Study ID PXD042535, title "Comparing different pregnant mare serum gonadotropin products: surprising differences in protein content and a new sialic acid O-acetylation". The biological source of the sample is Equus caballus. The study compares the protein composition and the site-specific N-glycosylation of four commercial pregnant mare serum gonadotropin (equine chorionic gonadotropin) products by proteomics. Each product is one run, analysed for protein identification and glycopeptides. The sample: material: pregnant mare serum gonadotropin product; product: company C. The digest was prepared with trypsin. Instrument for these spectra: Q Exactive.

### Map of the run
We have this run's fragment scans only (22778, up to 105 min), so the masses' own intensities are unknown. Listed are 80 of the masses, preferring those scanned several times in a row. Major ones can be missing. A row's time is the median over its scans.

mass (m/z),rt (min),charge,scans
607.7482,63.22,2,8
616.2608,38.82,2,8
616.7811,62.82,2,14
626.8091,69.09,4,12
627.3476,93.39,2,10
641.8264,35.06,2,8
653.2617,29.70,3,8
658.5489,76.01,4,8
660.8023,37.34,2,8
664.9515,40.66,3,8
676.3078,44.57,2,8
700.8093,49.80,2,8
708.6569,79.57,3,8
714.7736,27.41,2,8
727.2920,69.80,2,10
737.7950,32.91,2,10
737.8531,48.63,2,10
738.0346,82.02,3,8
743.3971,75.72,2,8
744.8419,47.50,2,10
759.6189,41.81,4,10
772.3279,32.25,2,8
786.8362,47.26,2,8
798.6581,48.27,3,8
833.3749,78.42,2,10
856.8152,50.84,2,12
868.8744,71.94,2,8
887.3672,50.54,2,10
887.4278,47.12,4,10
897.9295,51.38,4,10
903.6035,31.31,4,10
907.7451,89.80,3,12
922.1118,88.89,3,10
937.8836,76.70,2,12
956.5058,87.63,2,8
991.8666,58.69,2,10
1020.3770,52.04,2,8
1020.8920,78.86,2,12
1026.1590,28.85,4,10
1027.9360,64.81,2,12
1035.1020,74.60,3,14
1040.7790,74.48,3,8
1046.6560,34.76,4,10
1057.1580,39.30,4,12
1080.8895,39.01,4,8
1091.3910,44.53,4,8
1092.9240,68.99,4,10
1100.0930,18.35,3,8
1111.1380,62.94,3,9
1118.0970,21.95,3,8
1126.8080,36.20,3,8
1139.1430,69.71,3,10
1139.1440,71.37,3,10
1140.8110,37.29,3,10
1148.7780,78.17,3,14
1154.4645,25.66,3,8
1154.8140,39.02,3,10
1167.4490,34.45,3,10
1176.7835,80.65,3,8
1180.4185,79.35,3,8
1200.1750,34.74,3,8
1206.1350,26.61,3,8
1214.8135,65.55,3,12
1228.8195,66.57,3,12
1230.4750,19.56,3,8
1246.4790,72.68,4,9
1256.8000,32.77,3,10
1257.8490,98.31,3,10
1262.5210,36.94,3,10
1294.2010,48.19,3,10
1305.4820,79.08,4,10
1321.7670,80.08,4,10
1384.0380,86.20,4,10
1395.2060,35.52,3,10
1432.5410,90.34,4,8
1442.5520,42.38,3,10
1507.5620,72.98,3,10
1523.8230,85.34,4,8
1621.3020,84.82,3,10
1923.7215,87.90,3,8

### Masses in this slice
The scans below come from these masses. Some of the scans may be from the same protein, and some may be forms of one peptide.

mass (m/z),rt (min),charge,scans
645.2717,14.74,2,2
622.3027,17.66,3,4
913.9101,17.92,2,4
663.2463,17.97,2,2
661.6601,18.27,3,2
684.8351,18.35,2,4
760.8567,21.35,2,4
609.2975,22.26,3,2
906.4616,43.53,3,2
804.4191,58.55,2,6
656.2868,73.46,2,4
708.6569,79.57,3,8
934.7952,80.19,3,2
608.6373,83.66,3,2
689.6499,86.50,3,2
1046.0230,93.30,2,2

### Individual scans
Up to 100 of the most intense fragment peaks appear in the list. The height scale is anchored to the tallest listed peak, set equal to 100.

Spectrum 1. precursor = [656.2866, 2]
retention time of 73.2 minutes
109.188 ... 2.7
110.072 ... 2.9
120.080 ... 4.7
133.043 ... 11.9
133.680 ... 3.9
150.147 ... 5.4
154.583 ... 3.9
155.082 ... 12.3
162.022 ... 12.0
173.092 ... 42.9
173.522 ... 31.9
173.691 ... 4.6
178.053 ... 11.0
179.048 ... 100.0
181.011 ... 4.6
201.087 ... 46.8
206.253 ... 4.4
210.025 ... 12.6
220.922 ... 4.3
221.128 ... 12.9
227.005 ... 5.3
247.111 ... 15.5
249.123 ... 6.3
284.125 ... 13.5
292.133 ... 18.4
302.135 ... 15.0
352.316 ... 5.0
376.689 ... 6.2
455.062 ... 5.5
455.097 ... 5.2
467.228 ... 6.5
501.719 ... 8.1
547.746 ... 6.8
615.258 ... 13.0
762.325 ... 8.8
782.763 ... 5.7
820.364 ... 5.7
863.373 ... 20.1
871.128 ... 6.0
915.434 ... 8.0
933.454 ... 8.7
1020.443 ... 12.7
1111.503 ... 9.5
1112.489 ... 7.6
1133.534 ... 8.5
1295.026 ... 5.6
Fragment assignments: 179.05 y1, 292.13 y2, 615.26 y5, 762.33 y6, 863.37 y7, 201.09 b2, 302.14 b3, 1020.44 b9, 1133.53 b10, 284.13 b3-H2O, 501.72 b9-H2O^2+, 173.09 a2, 221.13 int(TF-CO), 249.12 int(TF), 110.07 imm H, 120.08 imm F, 133.04 imm C(cam)
First choice: AETFTFHADIC(cam)
Probability: 99%
Also possible: -
Protein: Albumin (ALB, P35747)

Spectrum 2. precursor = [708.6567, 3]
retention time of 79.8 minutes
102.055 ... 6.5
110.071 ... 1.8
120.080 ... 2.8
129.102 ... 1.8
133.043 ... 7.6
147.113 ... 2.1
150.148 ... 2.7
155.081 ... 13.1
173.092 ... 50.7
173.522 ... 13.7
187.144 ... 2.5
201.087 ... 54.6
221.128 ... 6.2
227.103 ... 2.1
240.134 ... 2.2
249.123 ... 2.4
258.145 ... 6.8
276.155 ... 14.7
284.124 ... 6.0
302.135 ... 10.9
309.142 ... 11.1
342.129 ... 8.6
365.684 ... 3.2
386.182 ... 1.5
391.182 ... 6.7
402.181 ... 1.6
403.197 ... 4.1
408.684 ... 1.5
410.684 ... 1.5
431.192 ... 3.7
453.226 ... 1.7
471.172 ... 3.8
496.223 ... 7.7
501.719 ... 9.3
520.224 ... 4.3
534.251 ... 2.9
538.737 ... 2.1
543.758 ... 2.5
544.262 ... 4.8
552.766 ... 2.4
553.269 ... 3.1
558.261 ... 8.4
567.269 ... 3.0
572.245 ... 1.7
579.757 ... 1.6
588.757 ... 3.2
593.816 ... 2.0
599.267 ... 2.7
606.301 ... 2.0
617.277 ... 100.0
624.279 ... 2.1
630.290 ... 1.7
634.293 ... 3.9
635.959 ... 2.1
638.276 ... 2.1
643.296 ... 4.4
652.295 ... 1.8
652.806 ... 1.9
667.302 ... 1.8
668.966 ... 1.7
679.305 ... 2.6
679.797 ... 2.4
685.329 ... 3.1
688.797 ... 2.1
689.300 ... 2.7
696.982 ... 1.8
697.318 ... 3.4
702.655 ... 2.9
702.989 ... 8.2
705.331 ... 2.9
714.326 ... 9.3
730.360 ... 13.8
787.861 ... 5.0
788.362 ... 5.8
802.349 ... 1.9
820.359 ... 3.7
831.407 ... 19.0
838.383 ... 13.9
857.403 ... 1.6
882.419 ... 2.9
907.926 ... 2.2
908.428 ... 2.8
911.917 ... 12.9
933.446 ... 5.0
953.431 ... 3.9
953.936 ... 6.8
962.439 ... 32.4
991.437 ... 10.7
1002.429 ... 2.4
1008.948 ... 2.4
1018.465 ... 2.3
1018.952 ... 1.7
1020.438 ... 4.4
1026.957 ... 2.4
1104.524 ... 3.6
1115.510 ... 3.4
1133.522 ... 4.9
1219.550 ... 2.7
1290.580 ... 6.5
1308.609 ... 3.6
Relative to scan 1, this peptide measures about 812.39 Da heavier. Recurring here: scan 1's b2, b3, b9 and b10. Shifted by that mass: scan 1's y1 to 991.44 (y8 here), y2 to 1104.52 (y9 here).
Fragment assignments: 147.11 y1, 276.16 y2, 391.18 y3, 520.22 y4, 617.28 y5, 309.14 y5^2+, 730.36 y6, 365.68 y6^2+, 831.41 y7, 991.44 y8, 496.22 y8^2+, 1104.52 y9, 552.77 y9^2+, 1219.55 y10, 1290.58 y11, 714.33 y12^2+, 787.86 y13^2+, 838.38 y14^2+, 911.92 y15^2+, 962.44 y16^2+, 1026.96 y17^2+, 201.09 b2, 302.14 b3, 697.32 b6, 1020.44 b9, 1133.52 b10, 567.27 b10^2+, 129.10 y1-H2O, 258.15 y2-H2O, 599.27 y5-H2O, 543.76 y9-H2O^2+, 953.43 y16-H2O^2+, 953.94 y16-NH3^2+, 284.12 b3-H2O, 431.19 b4-H2O, 679.31 b6-H2O, 408.68 b7-H2O^2+, 1002.43 b9-H2O, 501.72 b9-H2O^2+, 1115.51 b10-H2O, 558.26 b10-H2O^2+, 638.28 b11-H2O^2+, 688.80 b12-H2O^2+, 173.09 a2, 702.66 parent-H2O^3+, 221.13 int(TF-CO), 227.10 int(PE), 249.12 int(TF), 342.13 int(PED), 386.18 int(TFH), 471.17 int(PEDE), 102.06 imm E, 110.07 imm H, 120.08 imm F, 133.04 imm C(cam), 553.27 y9^2+ iso1, 689.30 b12-H2O^2+ iso1, 788.36 y13^2+ iso1
First choice: AETFTFHADIC(cam)TLPEDEK
Probability: 99%
Also possible: -
Protein: Albumin (ALB, P35747)

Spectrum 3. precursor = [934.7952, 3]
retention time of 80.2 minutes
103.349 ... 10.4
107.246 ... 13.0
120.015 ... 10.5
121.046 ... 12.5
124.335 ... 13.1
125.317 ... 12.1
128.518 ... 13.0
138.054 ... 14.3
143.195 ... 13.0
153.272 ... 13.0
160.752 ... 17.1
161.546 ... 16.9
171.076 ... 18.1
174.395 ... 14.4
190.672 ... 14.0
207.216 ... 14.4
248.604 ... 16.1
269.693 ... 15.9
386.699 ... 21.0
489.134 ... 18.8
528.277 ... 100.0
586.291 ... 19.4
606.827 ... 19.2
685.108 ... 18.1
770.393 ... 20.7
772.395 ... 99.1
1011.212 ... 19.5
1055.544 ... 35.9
Fragment assignments: none made
First choice: unknown

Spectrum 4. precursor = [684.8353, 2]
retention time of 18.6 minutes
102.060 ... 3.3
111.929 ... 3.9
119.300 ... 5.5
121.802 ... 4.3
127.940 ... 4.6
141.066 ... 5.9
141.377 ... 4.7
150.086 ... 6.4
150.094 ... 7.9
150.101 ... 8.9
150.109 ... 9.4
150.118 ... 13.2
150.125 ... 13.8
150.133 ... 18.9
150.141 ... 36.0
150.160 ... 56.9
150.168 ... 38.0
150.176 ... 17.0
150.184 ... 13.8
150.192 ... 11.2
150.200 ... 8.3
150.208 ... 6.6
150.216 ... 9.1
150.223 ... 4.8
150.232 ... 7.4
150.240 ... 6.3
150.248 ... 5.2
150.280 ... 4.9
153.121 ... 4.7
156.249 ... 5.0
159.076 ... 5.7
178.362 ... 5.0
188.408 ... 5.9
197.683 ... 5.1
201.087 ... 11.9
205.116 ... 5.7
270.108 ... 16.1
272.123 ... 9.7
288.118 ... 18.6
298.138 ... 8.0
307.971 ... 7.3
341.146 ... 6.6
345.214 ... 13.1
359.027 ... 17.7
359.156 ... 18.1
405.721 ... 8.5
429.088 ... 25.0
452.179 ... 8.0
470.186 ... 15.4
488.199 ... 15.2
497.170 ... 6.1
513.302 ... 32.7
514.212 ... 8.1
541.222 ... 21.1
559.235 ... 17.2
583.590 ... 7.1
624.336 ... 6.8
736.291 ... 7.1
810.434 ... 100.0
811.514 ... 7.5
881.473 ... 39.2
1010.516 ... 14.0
Fragment assignments: 345.21 y3, 513.30 y5, 810.43 y8, 405.72 y8^2+, 881.47 y9, 1010.52 y10, 159.08 b2, 288.12 b3, 359.16 b4, 488.20 b5, 559.24 b6, 624.34 y6-H2O, 141.07 b2-H2O, 270.11 b3-H2O, 341.15 b4-H2O, 470.19 b5-H2O, 541.22 b6-H2O, 201.09 int(EA), 272.12 int(AEA), 298.14 int(EAP)
First choice: ASEAEAPAEPAPTK
Probability: 99%
Also possible: -
Protein: Brain abundant membrane attached signal protein 1 (BASP1, A0A5F5PF14)

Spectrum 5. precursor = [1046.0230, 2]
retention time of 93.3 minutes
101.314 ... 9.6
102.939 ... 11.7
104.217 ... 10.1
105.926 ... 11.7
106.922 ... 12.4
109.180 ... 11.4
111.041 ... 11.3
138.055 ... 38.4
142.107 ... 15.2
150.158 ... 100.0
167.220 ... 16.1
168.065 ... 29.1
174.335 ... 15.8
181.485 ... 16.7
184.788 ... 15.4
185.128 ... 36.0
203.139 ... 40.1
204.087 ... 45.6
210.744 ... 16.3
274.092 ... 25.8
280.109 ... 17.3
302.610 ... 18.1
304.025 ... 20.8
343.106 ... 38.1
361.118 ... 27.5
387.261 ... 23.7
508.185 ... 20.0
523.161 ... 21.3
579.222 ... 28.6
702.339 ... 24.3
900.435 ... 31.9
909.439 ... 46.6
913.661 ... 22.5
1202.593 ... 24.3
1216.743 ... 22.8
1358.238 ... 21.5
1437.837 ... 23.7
Fragment assignments: 203.14 y2, 387.26 y4, 361.12 b3, 508.19 b4, 579.22 b5, 909.44 b17^2+, 185.13 y2-H2O, 343.11 b3-H2O, 900.44 b17-H2O^2+
First choice: EAC(cam)FAEEGPKLVASSQLALA
Probability: 90%
Also possible: -
Protein: Albumin (ALB, P35747)

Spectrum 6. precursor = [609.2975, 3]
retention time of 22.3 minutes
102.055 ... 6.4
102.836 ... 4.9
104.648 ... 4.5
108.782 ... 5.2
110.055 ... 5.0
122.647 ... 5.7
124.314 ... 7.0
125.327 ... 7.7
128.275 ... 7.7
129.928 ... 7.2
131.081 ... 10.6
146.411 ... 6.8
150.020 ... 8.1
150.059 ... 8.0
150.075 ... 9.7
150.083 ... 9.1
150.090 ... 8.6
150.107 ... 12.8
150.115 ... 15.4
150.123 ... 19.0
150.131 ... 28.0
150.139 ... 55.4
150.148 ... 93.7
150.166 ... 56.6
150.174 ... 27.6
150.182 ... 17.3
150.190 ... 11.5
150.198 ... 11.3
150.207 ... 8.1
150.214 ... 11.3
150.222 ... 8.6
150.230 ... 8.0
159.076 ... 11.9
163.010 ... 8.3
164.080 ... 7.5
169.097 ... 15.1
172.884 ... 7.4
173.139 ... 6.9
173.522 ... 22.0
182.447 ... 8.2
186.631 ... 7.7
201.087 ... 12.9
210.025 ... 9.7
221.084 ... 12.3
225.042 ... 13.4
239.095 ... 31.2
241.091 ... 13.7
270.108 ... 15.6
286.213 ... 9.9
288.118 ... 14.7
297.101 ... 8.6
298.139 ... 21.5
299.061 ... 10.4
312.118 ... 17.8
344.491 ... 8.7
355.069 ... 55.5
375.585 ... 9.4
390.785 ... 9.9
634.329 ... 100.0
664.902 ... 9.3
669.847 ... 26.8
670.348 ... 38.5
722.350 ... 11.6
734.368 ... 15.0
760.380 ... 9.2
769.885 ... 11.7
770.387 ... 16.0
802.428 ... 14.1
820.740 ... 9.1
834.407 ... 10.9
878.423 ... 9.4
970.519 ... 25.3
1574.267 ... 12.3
Relative to scan 4, this peptide measures about 457.21 Da heavier. Recurring here: scan 4's b2 and b3. Moved by the same mass, divided by the ion's charge: scan 4's y3 to 802.43 (y7 here), y5 to 970.52 (y9 here), y8^2+ to 634.33 (y12^2+ here).
Fragment assignments: 802.43 y7, 970.52 y9, 634.33 y12^2+, 669.85 y13^2+, 734.37 y14^2+, 769.89 y15^2+, 834.41 y16^2+, 159.08 b2, 288.12 b3, 270.11 b3-H2O, 131.08 a2, 298.14 int(EAP), 102.06 imm E, 670.35 y13^2+ iso1, 770.39 y15^2+ iso1
First choice: ASEAEAPAEPAPTKVDDK
Probability: 90%
Also possible: -
Protein: Brain abundant membrane attached signal protein 1 (BASP1, A0A5F5PF14)

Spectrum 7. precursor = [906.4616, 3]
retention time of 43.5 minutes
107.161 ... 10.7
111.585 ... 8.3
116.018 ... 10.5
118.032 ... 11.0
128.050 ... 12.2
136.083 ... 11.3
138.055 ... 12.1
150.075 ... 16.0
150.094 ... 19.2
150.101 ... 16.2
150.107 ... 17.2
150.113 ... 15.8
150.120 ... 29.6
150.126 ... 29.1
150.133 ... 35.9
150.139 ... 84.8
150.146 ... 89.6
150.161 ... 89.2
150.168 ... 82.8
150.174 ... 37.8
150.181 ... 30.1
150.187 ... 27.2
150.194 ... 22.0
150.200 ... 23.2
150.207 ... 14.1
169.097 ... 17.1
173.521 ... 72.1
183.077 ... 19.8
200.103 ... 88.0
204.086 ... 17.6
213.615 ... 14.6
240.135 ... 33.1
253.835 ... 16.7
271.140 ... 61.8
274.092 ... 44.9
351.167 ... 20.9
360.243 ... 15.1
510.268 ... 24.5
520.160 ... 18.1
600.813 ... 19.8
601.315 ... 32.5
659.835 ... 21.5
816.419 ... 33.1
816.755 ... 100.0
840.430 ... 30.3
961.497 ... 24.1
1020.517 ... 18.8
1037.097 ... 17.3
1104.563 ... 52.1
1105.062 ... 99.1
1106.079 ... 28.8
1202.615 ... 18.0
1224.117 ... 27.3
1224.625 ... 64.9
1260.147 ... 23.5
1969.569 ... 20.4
Fragment assignments: 961.50 y9, 600.81 y12^2+, 1020.52 y20^2+, 1104.56 y22^2+, 1224.12 y25^2+, 816.42 y25^3+, 200.10 b2, 271.14 b3, 510.27 b6, 840.43 y17-NH3^2+, 183.08 b2-NH3, 351.17 b4-NH3, 240.14 int(APA), 1105.06 y22^2+ iso1, 1224.63 y25^2+ iso1
First choice: AQAPAAPADEVKPAEAPAANSDQTVAVK
Probability: 60%
Also possible: other, probability 40%
Protein: Brain abundant membrane attached signal protein 1 (BASP1, A0A5F5PF14), if the peptide is right

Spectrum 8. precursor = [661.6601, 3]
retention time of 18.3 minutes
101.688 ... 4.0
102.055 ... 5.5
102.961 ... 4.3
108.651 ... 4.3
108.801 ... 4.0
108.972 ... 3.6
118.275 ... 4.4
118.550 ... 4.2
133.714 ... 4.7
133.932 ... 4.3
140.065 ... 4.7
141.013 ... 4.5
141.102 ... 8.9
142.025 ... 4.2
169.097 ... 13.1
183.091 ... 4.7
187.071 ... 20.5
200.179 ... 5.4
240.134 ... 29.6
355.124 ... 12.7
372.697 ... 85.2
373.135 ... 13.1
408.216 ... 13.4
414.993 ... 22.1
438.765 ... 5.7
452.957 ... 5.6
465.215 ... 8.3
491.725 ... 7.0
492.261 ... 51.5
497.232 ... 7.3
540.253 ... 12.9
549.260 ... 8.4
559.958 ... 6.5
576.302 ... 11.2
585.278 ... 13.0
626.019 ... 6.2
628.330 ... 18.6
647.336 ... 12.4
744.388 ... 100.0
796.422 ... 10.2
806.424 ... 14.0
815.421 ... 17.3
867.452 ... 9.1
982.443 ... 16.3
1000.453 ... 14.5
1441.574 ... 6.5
Fragment assignments: 576.30 y5, 647.34 y6, 744.39 y7, 372.70 y7^2+, 815.42 y8, 408.22 y8^2+, 492.26 y10^2+, 187.07 b2, 373.14 b4, 465.22 b9^2+, 1000.45 b10, 549.26 b11^2+, 355.12 b4-H2O, 982.44 b10-H2O, 491.73 b10-H2O^2+, 540.25 b11-H2O^2+, 102.06 a1, 141.10 int(AP-CO), 169.10 int(AP), 240.13 int(APA), 497.23 int(PAAQE), 628.33 int(PTKTEA)
First choice: EGGEPTKTEAPAAPAAQETK
Probability: 90%
Also possible: -
Protein: Brain abundant membrane attached signal protein 1 (BASP1, A0A5F5PF14)

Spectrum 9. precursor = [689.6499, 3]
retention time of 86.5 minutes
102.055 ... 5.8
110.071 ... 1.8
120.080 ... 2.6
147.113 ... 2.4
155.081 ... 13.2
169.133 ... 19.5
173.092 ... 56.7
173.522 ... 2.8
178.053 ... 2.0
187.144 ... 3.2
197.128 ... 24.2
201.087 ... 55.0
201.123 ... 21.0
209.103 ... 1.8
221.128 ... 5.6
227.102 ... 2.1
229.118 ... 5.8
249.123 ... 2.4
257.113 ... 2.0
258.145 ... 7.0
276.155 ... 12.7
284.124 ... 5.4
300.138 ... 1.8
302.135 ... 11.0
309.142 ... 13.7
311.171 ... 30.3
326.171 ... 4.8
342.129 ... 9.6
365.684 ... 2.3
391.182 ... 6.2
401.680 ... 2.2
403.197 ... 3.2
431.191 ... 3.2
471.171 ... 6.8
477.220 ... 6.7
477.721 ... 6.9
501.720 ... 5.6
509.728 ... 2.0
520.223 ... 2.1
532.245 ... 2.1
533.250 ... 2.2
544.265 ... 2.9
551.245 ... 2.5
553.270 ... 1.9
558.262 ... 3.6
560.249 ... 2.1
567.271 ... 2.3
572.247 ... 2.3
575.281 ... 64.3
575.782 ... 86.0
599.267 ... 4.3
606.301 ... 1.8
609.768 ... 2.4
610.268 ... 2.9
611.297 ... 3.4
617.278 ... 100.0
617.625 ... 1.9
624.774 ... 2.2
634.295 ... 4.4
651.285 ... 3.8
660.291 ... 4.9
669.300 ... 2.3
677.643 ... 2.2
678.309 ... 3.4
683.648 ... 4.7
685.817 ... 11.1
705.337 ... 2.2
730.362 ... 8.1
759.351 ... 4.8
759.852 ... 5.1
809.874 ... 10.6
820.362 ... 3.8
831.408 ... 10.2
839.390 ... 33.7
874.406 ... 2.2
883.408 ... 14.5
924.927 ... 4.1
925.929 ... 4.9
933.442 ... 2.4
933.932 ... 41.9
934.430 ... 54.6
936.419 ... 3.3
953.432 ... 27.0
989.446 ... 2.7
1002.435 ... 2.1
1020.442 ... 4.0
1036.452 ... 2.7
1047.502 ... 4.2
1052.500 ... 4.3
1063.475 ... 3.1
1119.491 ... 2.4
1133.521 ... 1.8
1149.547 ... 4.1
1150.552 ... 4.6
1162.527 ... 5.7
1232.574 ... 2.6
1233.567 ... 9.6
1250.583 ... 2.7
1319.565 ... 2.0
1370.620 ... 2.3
Compared with scan 2, the neutral mass is about 57.02 Da lighter. Recurring here: scan 2's y2, y3, y4, y5, y5^2+, y6, y6^2+ and y7. Moved by the same mass, divided by the ion's charge: scan 2's y9 to 1047.50, y10 to 1162.53, y11 to 1233.57, y12^2+ to 685.82, y13^2+ to 759.35.
Fragment assignments: 147.11 y1, 276.16 y2, 391.18 y3, 520.22 y4, 617.28 y5, 309.14 y5^2+, 730.36 y6, 365.68 y6^2+, 831.41 y7, 1047.50 y9, 1162.53 y10, 1233.57 y11, 1370.62 y12, 685.82 y12^2+, 759.35 y13^2+, 809.87 y14^2+, 883.41 y15^2+, 933.93 y16^2+, 201.09 b2, 302.14 b3, 1020.44 b9, 1133.52 b10, 567.27 b10^2+, 669.30 b12^2+, 258.15 y2-H2O, 599.27 y5-H2O, 300.14 y5-H2O^2+, 874.41 y15-H2O^2+, 924.93 y16-H2O^2+, 989.45 y17-H2O^2+, 284.12 b3-H2O, 431.19 b4-H2O, 532.25 b5-H2O, 1002.44 b9-H2O, 501.72 b9-H2O^2+, 558.26 b10-H2O^2+, 609.77 b11-H2O^2+, 1319.57 b12-H2O, 660.29 b12-H2O^2+, 173.09 a2, 683.65 parent-H2O^3+, 201.12 int(DI-CO), 209.10 int(HA), 221.13 int(TF-CO), 227.10 int(PE), 229.12 int(DI), 249.12 int(TF), 342.13 int(PED), 471.17 int(PEDE), 533.25 int(FTFH), 102.06 imm E, 110.07 imm H, 120.08 imm F, 610.27 b11-H2O^2+ iso1, 759.85 y13^2+ iso1, 934.43 y16^2+ iso1
First choice: AETFTFHADICTLPEDEK
Probability: 99%
Also possible: -
Protein: Albumin (ALB, P35747)

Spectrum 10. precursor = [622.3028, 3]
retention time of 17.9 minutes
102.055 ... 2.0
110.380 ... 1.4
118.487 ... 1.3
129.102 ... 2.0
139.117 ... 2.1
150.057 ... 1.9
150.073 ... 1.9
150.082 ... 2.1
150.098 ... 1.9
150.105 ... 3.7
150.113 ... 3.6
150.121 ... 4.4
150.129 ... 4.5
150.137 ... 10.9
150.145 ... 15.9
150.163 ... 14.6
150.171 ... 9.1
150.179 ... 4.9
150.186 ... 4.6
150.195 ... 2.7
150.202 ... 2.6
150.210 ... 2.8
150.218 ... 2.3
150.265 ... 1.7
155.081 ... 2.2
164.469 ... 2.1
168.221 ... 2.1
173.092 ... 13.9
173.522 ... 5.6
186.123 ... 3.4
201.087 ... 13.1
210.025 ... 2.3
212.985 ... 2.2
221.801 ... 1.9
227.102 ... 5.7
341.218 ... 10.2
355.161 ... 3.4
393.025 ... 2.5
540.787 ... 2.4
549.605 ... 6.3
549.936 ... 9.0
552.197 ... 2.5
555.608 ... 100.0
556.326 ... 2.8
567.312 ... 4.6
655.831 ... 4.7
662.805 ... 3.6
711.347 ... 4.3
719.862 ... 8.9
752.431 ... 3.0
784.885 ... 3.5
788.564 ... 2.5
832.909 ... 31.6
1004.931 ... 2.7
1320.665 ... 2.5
Fragment assignments: 341.22 y3, 567.31 y5, 752.43 y7, 540.79 y11^2+, 655.83 y13^2+, 719.86 y14^2+, 832.91 y16^2+, 555.61 y16^3+, 201.09 b2, 129.10 y1-H2O, 711.35 y14-NH3^2+, 173.09 a2, 355.16 int(PEQ), 102.06 imm E
First choice: AEPEQTEGAAEGKPEPPK
Probability: 90%
Also possible: -
Protein: Brain abundant membrane attached signal protein 1 (BASP1, A0A5F5PF14)

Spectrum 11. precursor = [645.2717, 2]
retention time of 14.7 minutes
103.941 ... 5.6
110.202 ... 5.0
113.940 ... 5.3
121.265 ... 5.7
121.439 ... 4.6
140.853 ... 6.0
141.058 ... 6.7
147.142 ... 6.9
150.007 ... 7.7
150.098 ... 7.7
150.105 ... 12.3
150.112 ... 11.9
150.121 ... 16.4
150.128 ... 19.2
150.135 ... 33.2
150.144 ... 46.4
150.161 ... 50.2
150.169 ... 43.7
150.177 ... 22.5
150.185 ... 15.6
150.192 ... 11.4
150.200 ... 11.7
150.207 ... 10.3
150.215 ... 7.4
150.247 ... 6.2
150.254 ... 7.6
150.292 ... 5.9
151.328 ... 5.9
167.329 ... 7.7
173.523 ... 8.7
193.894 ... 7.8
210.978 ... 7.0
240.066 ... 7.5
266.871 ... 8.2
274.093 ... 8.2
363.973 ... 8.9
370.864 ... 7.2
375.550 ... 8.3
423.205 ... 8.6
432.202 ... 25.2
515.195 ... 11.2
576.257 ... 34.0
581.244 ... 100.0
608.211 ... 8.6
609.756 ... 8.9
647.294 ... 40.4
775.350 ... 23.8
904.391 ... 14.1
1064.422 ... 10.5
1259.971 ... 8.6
Fragment assignments: 432.20 y3, 576.26 y5, 647.29 y6, 775.35 y7, 904.39 y8, 1064.42 y9, 581.24 y10^2+, 609.76 y11^2+, 515.20 b5
First choice: AGPC(cam)EQAGSPC(cam)R
Probability: 99%
Also possible: -
Protein: Protein delta homolog 2 (DLK2, A0A9L0TU78)

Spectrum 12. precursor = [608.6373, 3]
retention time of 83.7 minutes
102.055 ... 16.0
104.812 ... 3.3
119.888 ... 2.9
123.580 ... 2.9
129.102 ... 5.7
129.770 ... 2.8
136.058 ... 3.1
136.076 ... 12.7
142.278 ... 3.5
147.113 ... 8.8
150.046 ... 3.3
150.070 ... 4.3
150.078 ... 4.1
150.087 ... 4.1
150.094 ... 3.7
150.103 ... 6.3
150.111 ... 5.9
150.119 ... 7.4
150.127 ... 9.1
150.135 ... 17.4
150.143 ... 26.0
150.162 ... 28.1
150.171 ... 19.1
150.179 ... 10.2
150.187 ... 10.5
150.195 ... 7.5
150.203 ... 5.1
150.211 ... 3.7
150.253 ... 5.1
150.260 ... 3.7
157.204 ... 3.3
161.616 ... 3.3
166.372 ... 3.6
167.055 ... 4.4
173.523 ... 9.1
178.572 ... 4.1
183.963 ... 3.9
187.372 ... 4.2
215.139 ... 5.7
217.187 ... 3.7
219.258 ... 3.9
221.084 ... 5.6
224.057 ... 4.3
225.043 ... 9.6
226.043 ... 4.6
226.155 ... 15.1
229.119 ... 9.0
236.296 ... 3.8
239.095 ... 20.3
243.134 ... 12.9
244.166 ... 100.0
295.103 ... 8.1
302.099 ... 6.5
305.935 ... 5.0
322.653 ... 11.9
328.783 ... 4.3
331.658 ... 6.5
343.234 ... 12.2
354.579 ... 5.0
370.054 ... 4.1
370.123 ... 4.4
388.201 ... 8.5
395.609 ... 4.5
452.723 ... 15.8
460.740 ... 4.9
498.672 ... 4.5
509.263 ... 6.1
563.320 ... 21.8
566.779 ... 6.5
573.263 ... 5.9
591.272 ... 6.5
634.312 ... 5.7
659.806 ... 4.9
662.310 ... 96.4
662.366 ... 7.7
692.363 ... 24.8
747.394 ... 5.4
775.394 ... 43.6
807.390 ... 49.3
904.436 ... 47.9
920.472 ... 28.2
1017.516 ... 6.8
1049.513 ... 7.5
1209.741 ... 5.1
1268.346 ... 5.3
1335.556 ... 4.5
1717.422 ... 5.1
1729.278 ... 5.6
Fragment assignments: 147.11 y1, 244.17 y2, 343.23 y3, 563.32 y5, 692.36 y6, 807.39 y7, 920.47 y8, 460.74 y8^2+, 1049.51 y9, 591.27 b5, 662.31 b6, 331.66 b6^2+, 775.39 b7, 388.20 b7^2+, 904.44 b8, 452.72 b8^2+, 1017.52 b9, 509.26 b9^2+, 566.78 b10^2+, 659.81 b12^2+, 129.10 y1-H2O, 226.16 y2-H2O, 573.26 b5-H2O, 322.65 b6-H2O^2+, 634.31 a6, 747.39 a7, 215.14 int(LE-CO), 229.12 int(LD), 243.13 int(LE), 302.10 int(DEG), 102.06 imm E, 136.08 imm Y
First choice: RPCFSALELDEGYVPK
Probability: 99%
Also possible: -
Protein: Albumin (ALB, P35747)

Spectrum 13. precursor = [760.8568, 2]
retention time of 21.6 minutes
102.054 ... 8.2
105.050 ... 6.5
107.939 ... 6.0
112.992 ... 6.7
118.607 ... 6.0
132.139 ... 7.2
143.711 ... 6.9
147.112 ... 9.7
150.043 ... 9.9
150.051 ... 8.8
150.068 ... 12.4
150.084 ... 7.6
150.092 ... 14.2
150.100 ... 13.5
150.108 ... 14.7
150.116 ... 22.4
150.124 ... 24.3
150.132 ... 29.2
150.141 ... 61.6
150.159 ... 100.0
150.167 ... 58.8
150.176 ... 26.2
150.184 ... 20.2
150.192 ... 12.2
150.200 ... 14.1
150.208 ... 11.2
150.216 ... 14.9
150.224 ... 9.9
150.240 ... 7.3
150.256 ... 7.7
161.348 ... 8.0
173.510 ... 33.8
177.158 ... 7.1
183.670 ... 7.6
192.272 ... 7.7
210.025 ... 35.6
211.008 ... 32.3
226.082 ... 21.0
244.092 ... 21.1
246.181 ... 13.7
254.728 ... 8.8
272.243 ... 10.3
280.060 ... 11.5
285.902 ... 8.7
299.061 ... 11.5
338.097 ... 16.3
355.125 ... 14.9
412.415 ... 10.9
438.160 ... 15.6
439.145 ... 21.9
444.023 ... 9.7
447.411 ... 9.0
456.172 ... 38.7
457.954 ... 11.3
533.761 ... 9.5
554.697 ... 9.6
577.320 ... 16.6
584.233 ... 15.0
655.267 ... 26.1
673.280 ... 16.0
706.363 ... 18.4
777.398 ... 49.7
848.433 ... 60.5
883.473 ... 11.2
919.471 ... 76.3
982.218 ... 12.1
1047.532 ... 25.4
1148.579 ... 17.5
Fragment assignments: 147.11 y1, 246.18 y2, 577.32 y5, 706.36 y6, 777.40 y7, 848.43 y8, 919.47 y9, 1047.53 y10, 1148.58 y11, 244.09 b2, 673.28 b6, 226.08 b2-H2O, 355.13 b3-H2O, 456.17 b4-H2O, 584.23 b5-H2O, 655.27 b6-H2O, 102.05 a1
First choice: ENETQAAAETTEVK
Probability: 99%
Also possible: -
Protein: Brain abundant membrane attached signal protein 1 (BASP1, A0A5F5PF14)

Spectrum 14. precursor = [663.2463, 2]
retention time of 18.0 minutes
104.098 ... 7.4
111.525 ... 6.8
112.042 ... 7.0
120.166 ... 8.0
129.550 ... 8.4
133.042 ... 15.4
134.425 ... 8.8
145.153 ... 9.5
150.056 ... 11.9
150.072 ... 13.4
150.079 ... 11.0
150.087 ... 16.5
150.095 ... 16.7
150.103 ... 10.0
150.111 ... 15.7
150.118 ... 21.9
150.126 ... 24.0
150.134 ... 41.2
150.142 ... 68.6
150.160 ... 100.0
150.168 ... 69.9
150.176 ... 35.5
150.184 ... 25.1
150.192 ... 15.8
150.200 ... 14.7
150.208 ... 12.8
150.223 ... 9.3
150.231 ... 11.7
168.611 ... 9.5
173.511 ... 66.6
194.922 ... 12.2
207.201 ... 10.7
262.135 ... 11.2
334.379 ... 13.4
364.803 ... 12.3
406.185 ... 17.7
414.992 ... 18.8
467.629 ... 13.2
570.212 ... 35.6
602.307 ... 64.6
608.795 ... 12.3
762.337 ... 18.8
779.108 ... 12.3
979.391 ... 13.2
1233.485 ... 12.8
Fragment assignments: 406.19 y3, 602.31 y5, 762.34 y6, 979.39 y8, 570.21 y9^2+, 133.04 imm C(cam)
First choice: DAC(cam)GC(cam)C(cam)PVC(cam)AR
Probability: 85%
Also possible: other, probability 15%
Protein: Insulin-like growth factor-binding protein 7 (IGFBP7, F6RIZ2)

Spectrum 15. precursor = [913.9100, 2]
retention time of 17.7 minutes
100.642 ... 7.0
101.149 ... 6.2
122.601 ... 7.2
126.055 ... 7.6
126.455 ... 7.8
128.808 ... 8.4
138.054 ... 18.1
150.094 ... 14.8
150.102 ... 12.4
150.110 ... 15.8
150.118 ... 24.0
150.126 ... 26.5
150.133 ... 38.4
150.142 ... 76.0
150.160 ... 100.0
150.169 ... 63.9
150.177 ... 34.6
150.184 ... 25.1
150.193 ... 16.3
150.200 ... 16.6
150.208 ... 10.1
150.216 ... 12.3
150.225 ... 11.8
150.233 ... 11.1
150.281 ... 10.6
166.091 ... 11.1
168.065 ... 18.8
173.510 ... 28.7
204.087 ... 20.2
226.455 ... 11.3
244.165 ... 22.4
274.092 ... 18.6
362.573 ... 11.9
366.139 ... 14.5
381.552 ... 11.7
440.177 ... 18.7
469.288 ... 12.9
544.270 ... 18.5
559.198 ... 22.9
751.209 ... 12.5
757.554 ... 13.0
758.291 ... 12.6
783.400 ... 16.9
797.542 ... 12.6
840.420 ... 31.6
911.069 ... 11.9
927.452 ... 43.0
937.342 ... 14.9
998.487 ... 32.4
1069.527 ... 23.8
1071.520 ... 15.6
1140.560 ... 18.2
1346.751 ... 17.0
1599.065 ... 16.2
Fragment assignments: 244.17 y2, 544.27 y6, 783.40 y9, 840.42 y10, 927.45 y11, 998.49 y12, 1069.53 y13, 1140.56 y14, 559.20 b5, 758.29 b7
First choice: DGEQEQAAASGPAAGGDAPK
Probability: 90%
Also possible: -
Protein: Brain abundant membrane attached signal protein 1 (BASP1, A0A5F5PF14)

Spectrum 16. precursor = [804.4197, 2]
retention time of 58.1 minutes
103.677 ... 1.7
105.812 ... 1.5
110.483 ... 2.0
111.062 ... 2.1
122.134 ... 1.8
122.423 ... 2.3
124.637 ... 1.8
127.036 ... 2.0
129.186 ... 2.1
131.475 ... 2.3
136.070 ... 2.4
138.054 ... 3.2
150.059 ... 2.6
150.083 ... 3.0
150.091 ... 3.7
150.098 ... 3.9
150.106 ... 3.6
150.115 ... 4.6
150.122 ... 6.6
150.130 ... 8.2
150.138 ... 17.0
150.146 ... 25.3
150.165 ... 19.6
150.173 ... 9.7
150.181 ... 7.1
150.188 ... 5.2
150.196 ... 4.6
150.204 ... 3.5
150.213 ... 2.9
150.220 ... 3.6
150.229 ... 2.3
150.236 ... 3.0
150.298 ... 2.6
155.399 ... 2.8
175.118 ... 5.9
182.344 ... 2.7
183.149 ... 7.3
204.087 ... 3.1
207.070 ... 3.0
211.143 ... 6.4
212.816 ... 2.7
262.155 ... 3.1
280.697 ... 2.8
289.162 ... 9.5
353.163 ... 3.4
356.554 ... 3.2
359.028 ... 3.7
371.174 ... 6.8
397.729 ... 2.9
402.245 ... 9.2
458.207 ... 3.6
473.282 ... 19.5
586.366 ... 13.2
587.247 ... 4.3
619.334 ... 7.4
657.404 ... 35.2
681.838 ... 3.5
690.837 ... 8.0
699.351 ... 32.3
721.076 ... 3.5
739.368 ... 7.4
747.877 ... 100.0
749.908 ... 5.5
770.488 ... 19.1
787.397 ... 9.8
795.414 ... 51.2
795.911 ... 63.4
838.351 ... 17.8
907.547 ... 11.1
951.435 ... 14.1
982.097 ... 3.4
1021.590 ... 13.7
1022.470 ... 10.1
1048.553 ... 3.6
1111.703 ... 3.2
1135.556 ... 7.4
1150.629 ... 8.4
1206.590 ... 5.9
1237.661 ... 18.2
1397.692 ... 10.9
Fragment assignments: 175.12 y1, 289.16 y2, 402.25 y3, 473.28 y4, 586.37 y5, 657.40 y6, 770.49 y7, 907.55 y8, 1021.59 y9, 1150.63 y10, 1237.66 y11, 619.33 y11^2+, 1397.69 y12, 699.35 y12^2+, 747.88 y13^2+, 211.14 b2, 371.17 b3, 458.21 b4, 587.25 b5, 838.35 b7, 951.44 b8, 1022.47 b9, 1135.56 b10, 1206.59 b11, 690.84 y12-NH3^2+, 739.37 y13-NH3^2+, 353.16 b3-H2O, 183.15 a2, 795.41 parent-H2O^2+, 795.91 parent-NH3^2+
First choice: LPC(cam)SENHLALALNR
Probability: 99%
Also possible: -
Protein: Albumin (ALB, P35747)

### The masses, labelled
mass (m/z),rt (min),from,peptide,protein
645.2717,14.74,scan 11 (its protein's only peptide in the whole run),AGPC(cam)EQAGSPC(cam)R,DLK2 (rests on one peptide)
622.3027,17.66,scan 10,AEPEQTEGAAEGKPEPPK,BASP1
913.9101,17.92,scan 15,DGEQEQAAASGPAAGGDAPK,BASP1
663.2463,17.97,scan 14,DAC(cam)GC(cam)C(cam)PVC(cam)AR,IGFBP7
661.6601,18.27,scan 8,EGGEPTKTEAPAAPAAQETK,BASP1
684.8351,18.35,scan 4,ASEAEAPAEPAPTK,BASP1
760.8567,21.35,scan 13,ENETQAAAETTEVK,BASP1
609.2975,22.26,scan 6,ASEAEAPAEPAPTKVDDK,BASP1
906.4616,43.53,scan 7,AQAPAAPADEVKPAEAPAANSDQTVAVK (uncertain),"BASP1, if the peptide is right"
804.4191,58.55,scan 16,LPC(cam)SENHLALALNR,ALB
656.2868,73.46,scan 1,AETFTFHADIC(cam),ALB
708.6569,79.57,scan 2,AETFTFHADIC(cam)TLPEDEK,ALB
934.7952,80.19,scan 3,not assigned,-
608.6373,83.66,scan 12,RPCFSALELDEGYVPK,ALB
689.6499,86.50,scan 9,AETFTFHADICTLPEDEK,ALB
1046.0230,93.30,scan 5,EAC(cam)FAEEGPKLVASSQLALA,ALB

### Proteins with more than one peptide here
- Scans 1, 2, 5, 9, 12 and 16: 5 peptides of Albumin (ALB, P35747). These scans cover residues 469-482, 508-523, 527-544 and 588-607 of its 607 residues.
- Scans 4, 6, 8, 10, 13 and 15: 6 peptides of Brain abundant membrane attached signal protein 1 (BASP1, A0A5F5PF14). These scans cover residues 39-52, 89-106, 110-147 and 150-169 of its 233 residues. Scan 7 may belong here too.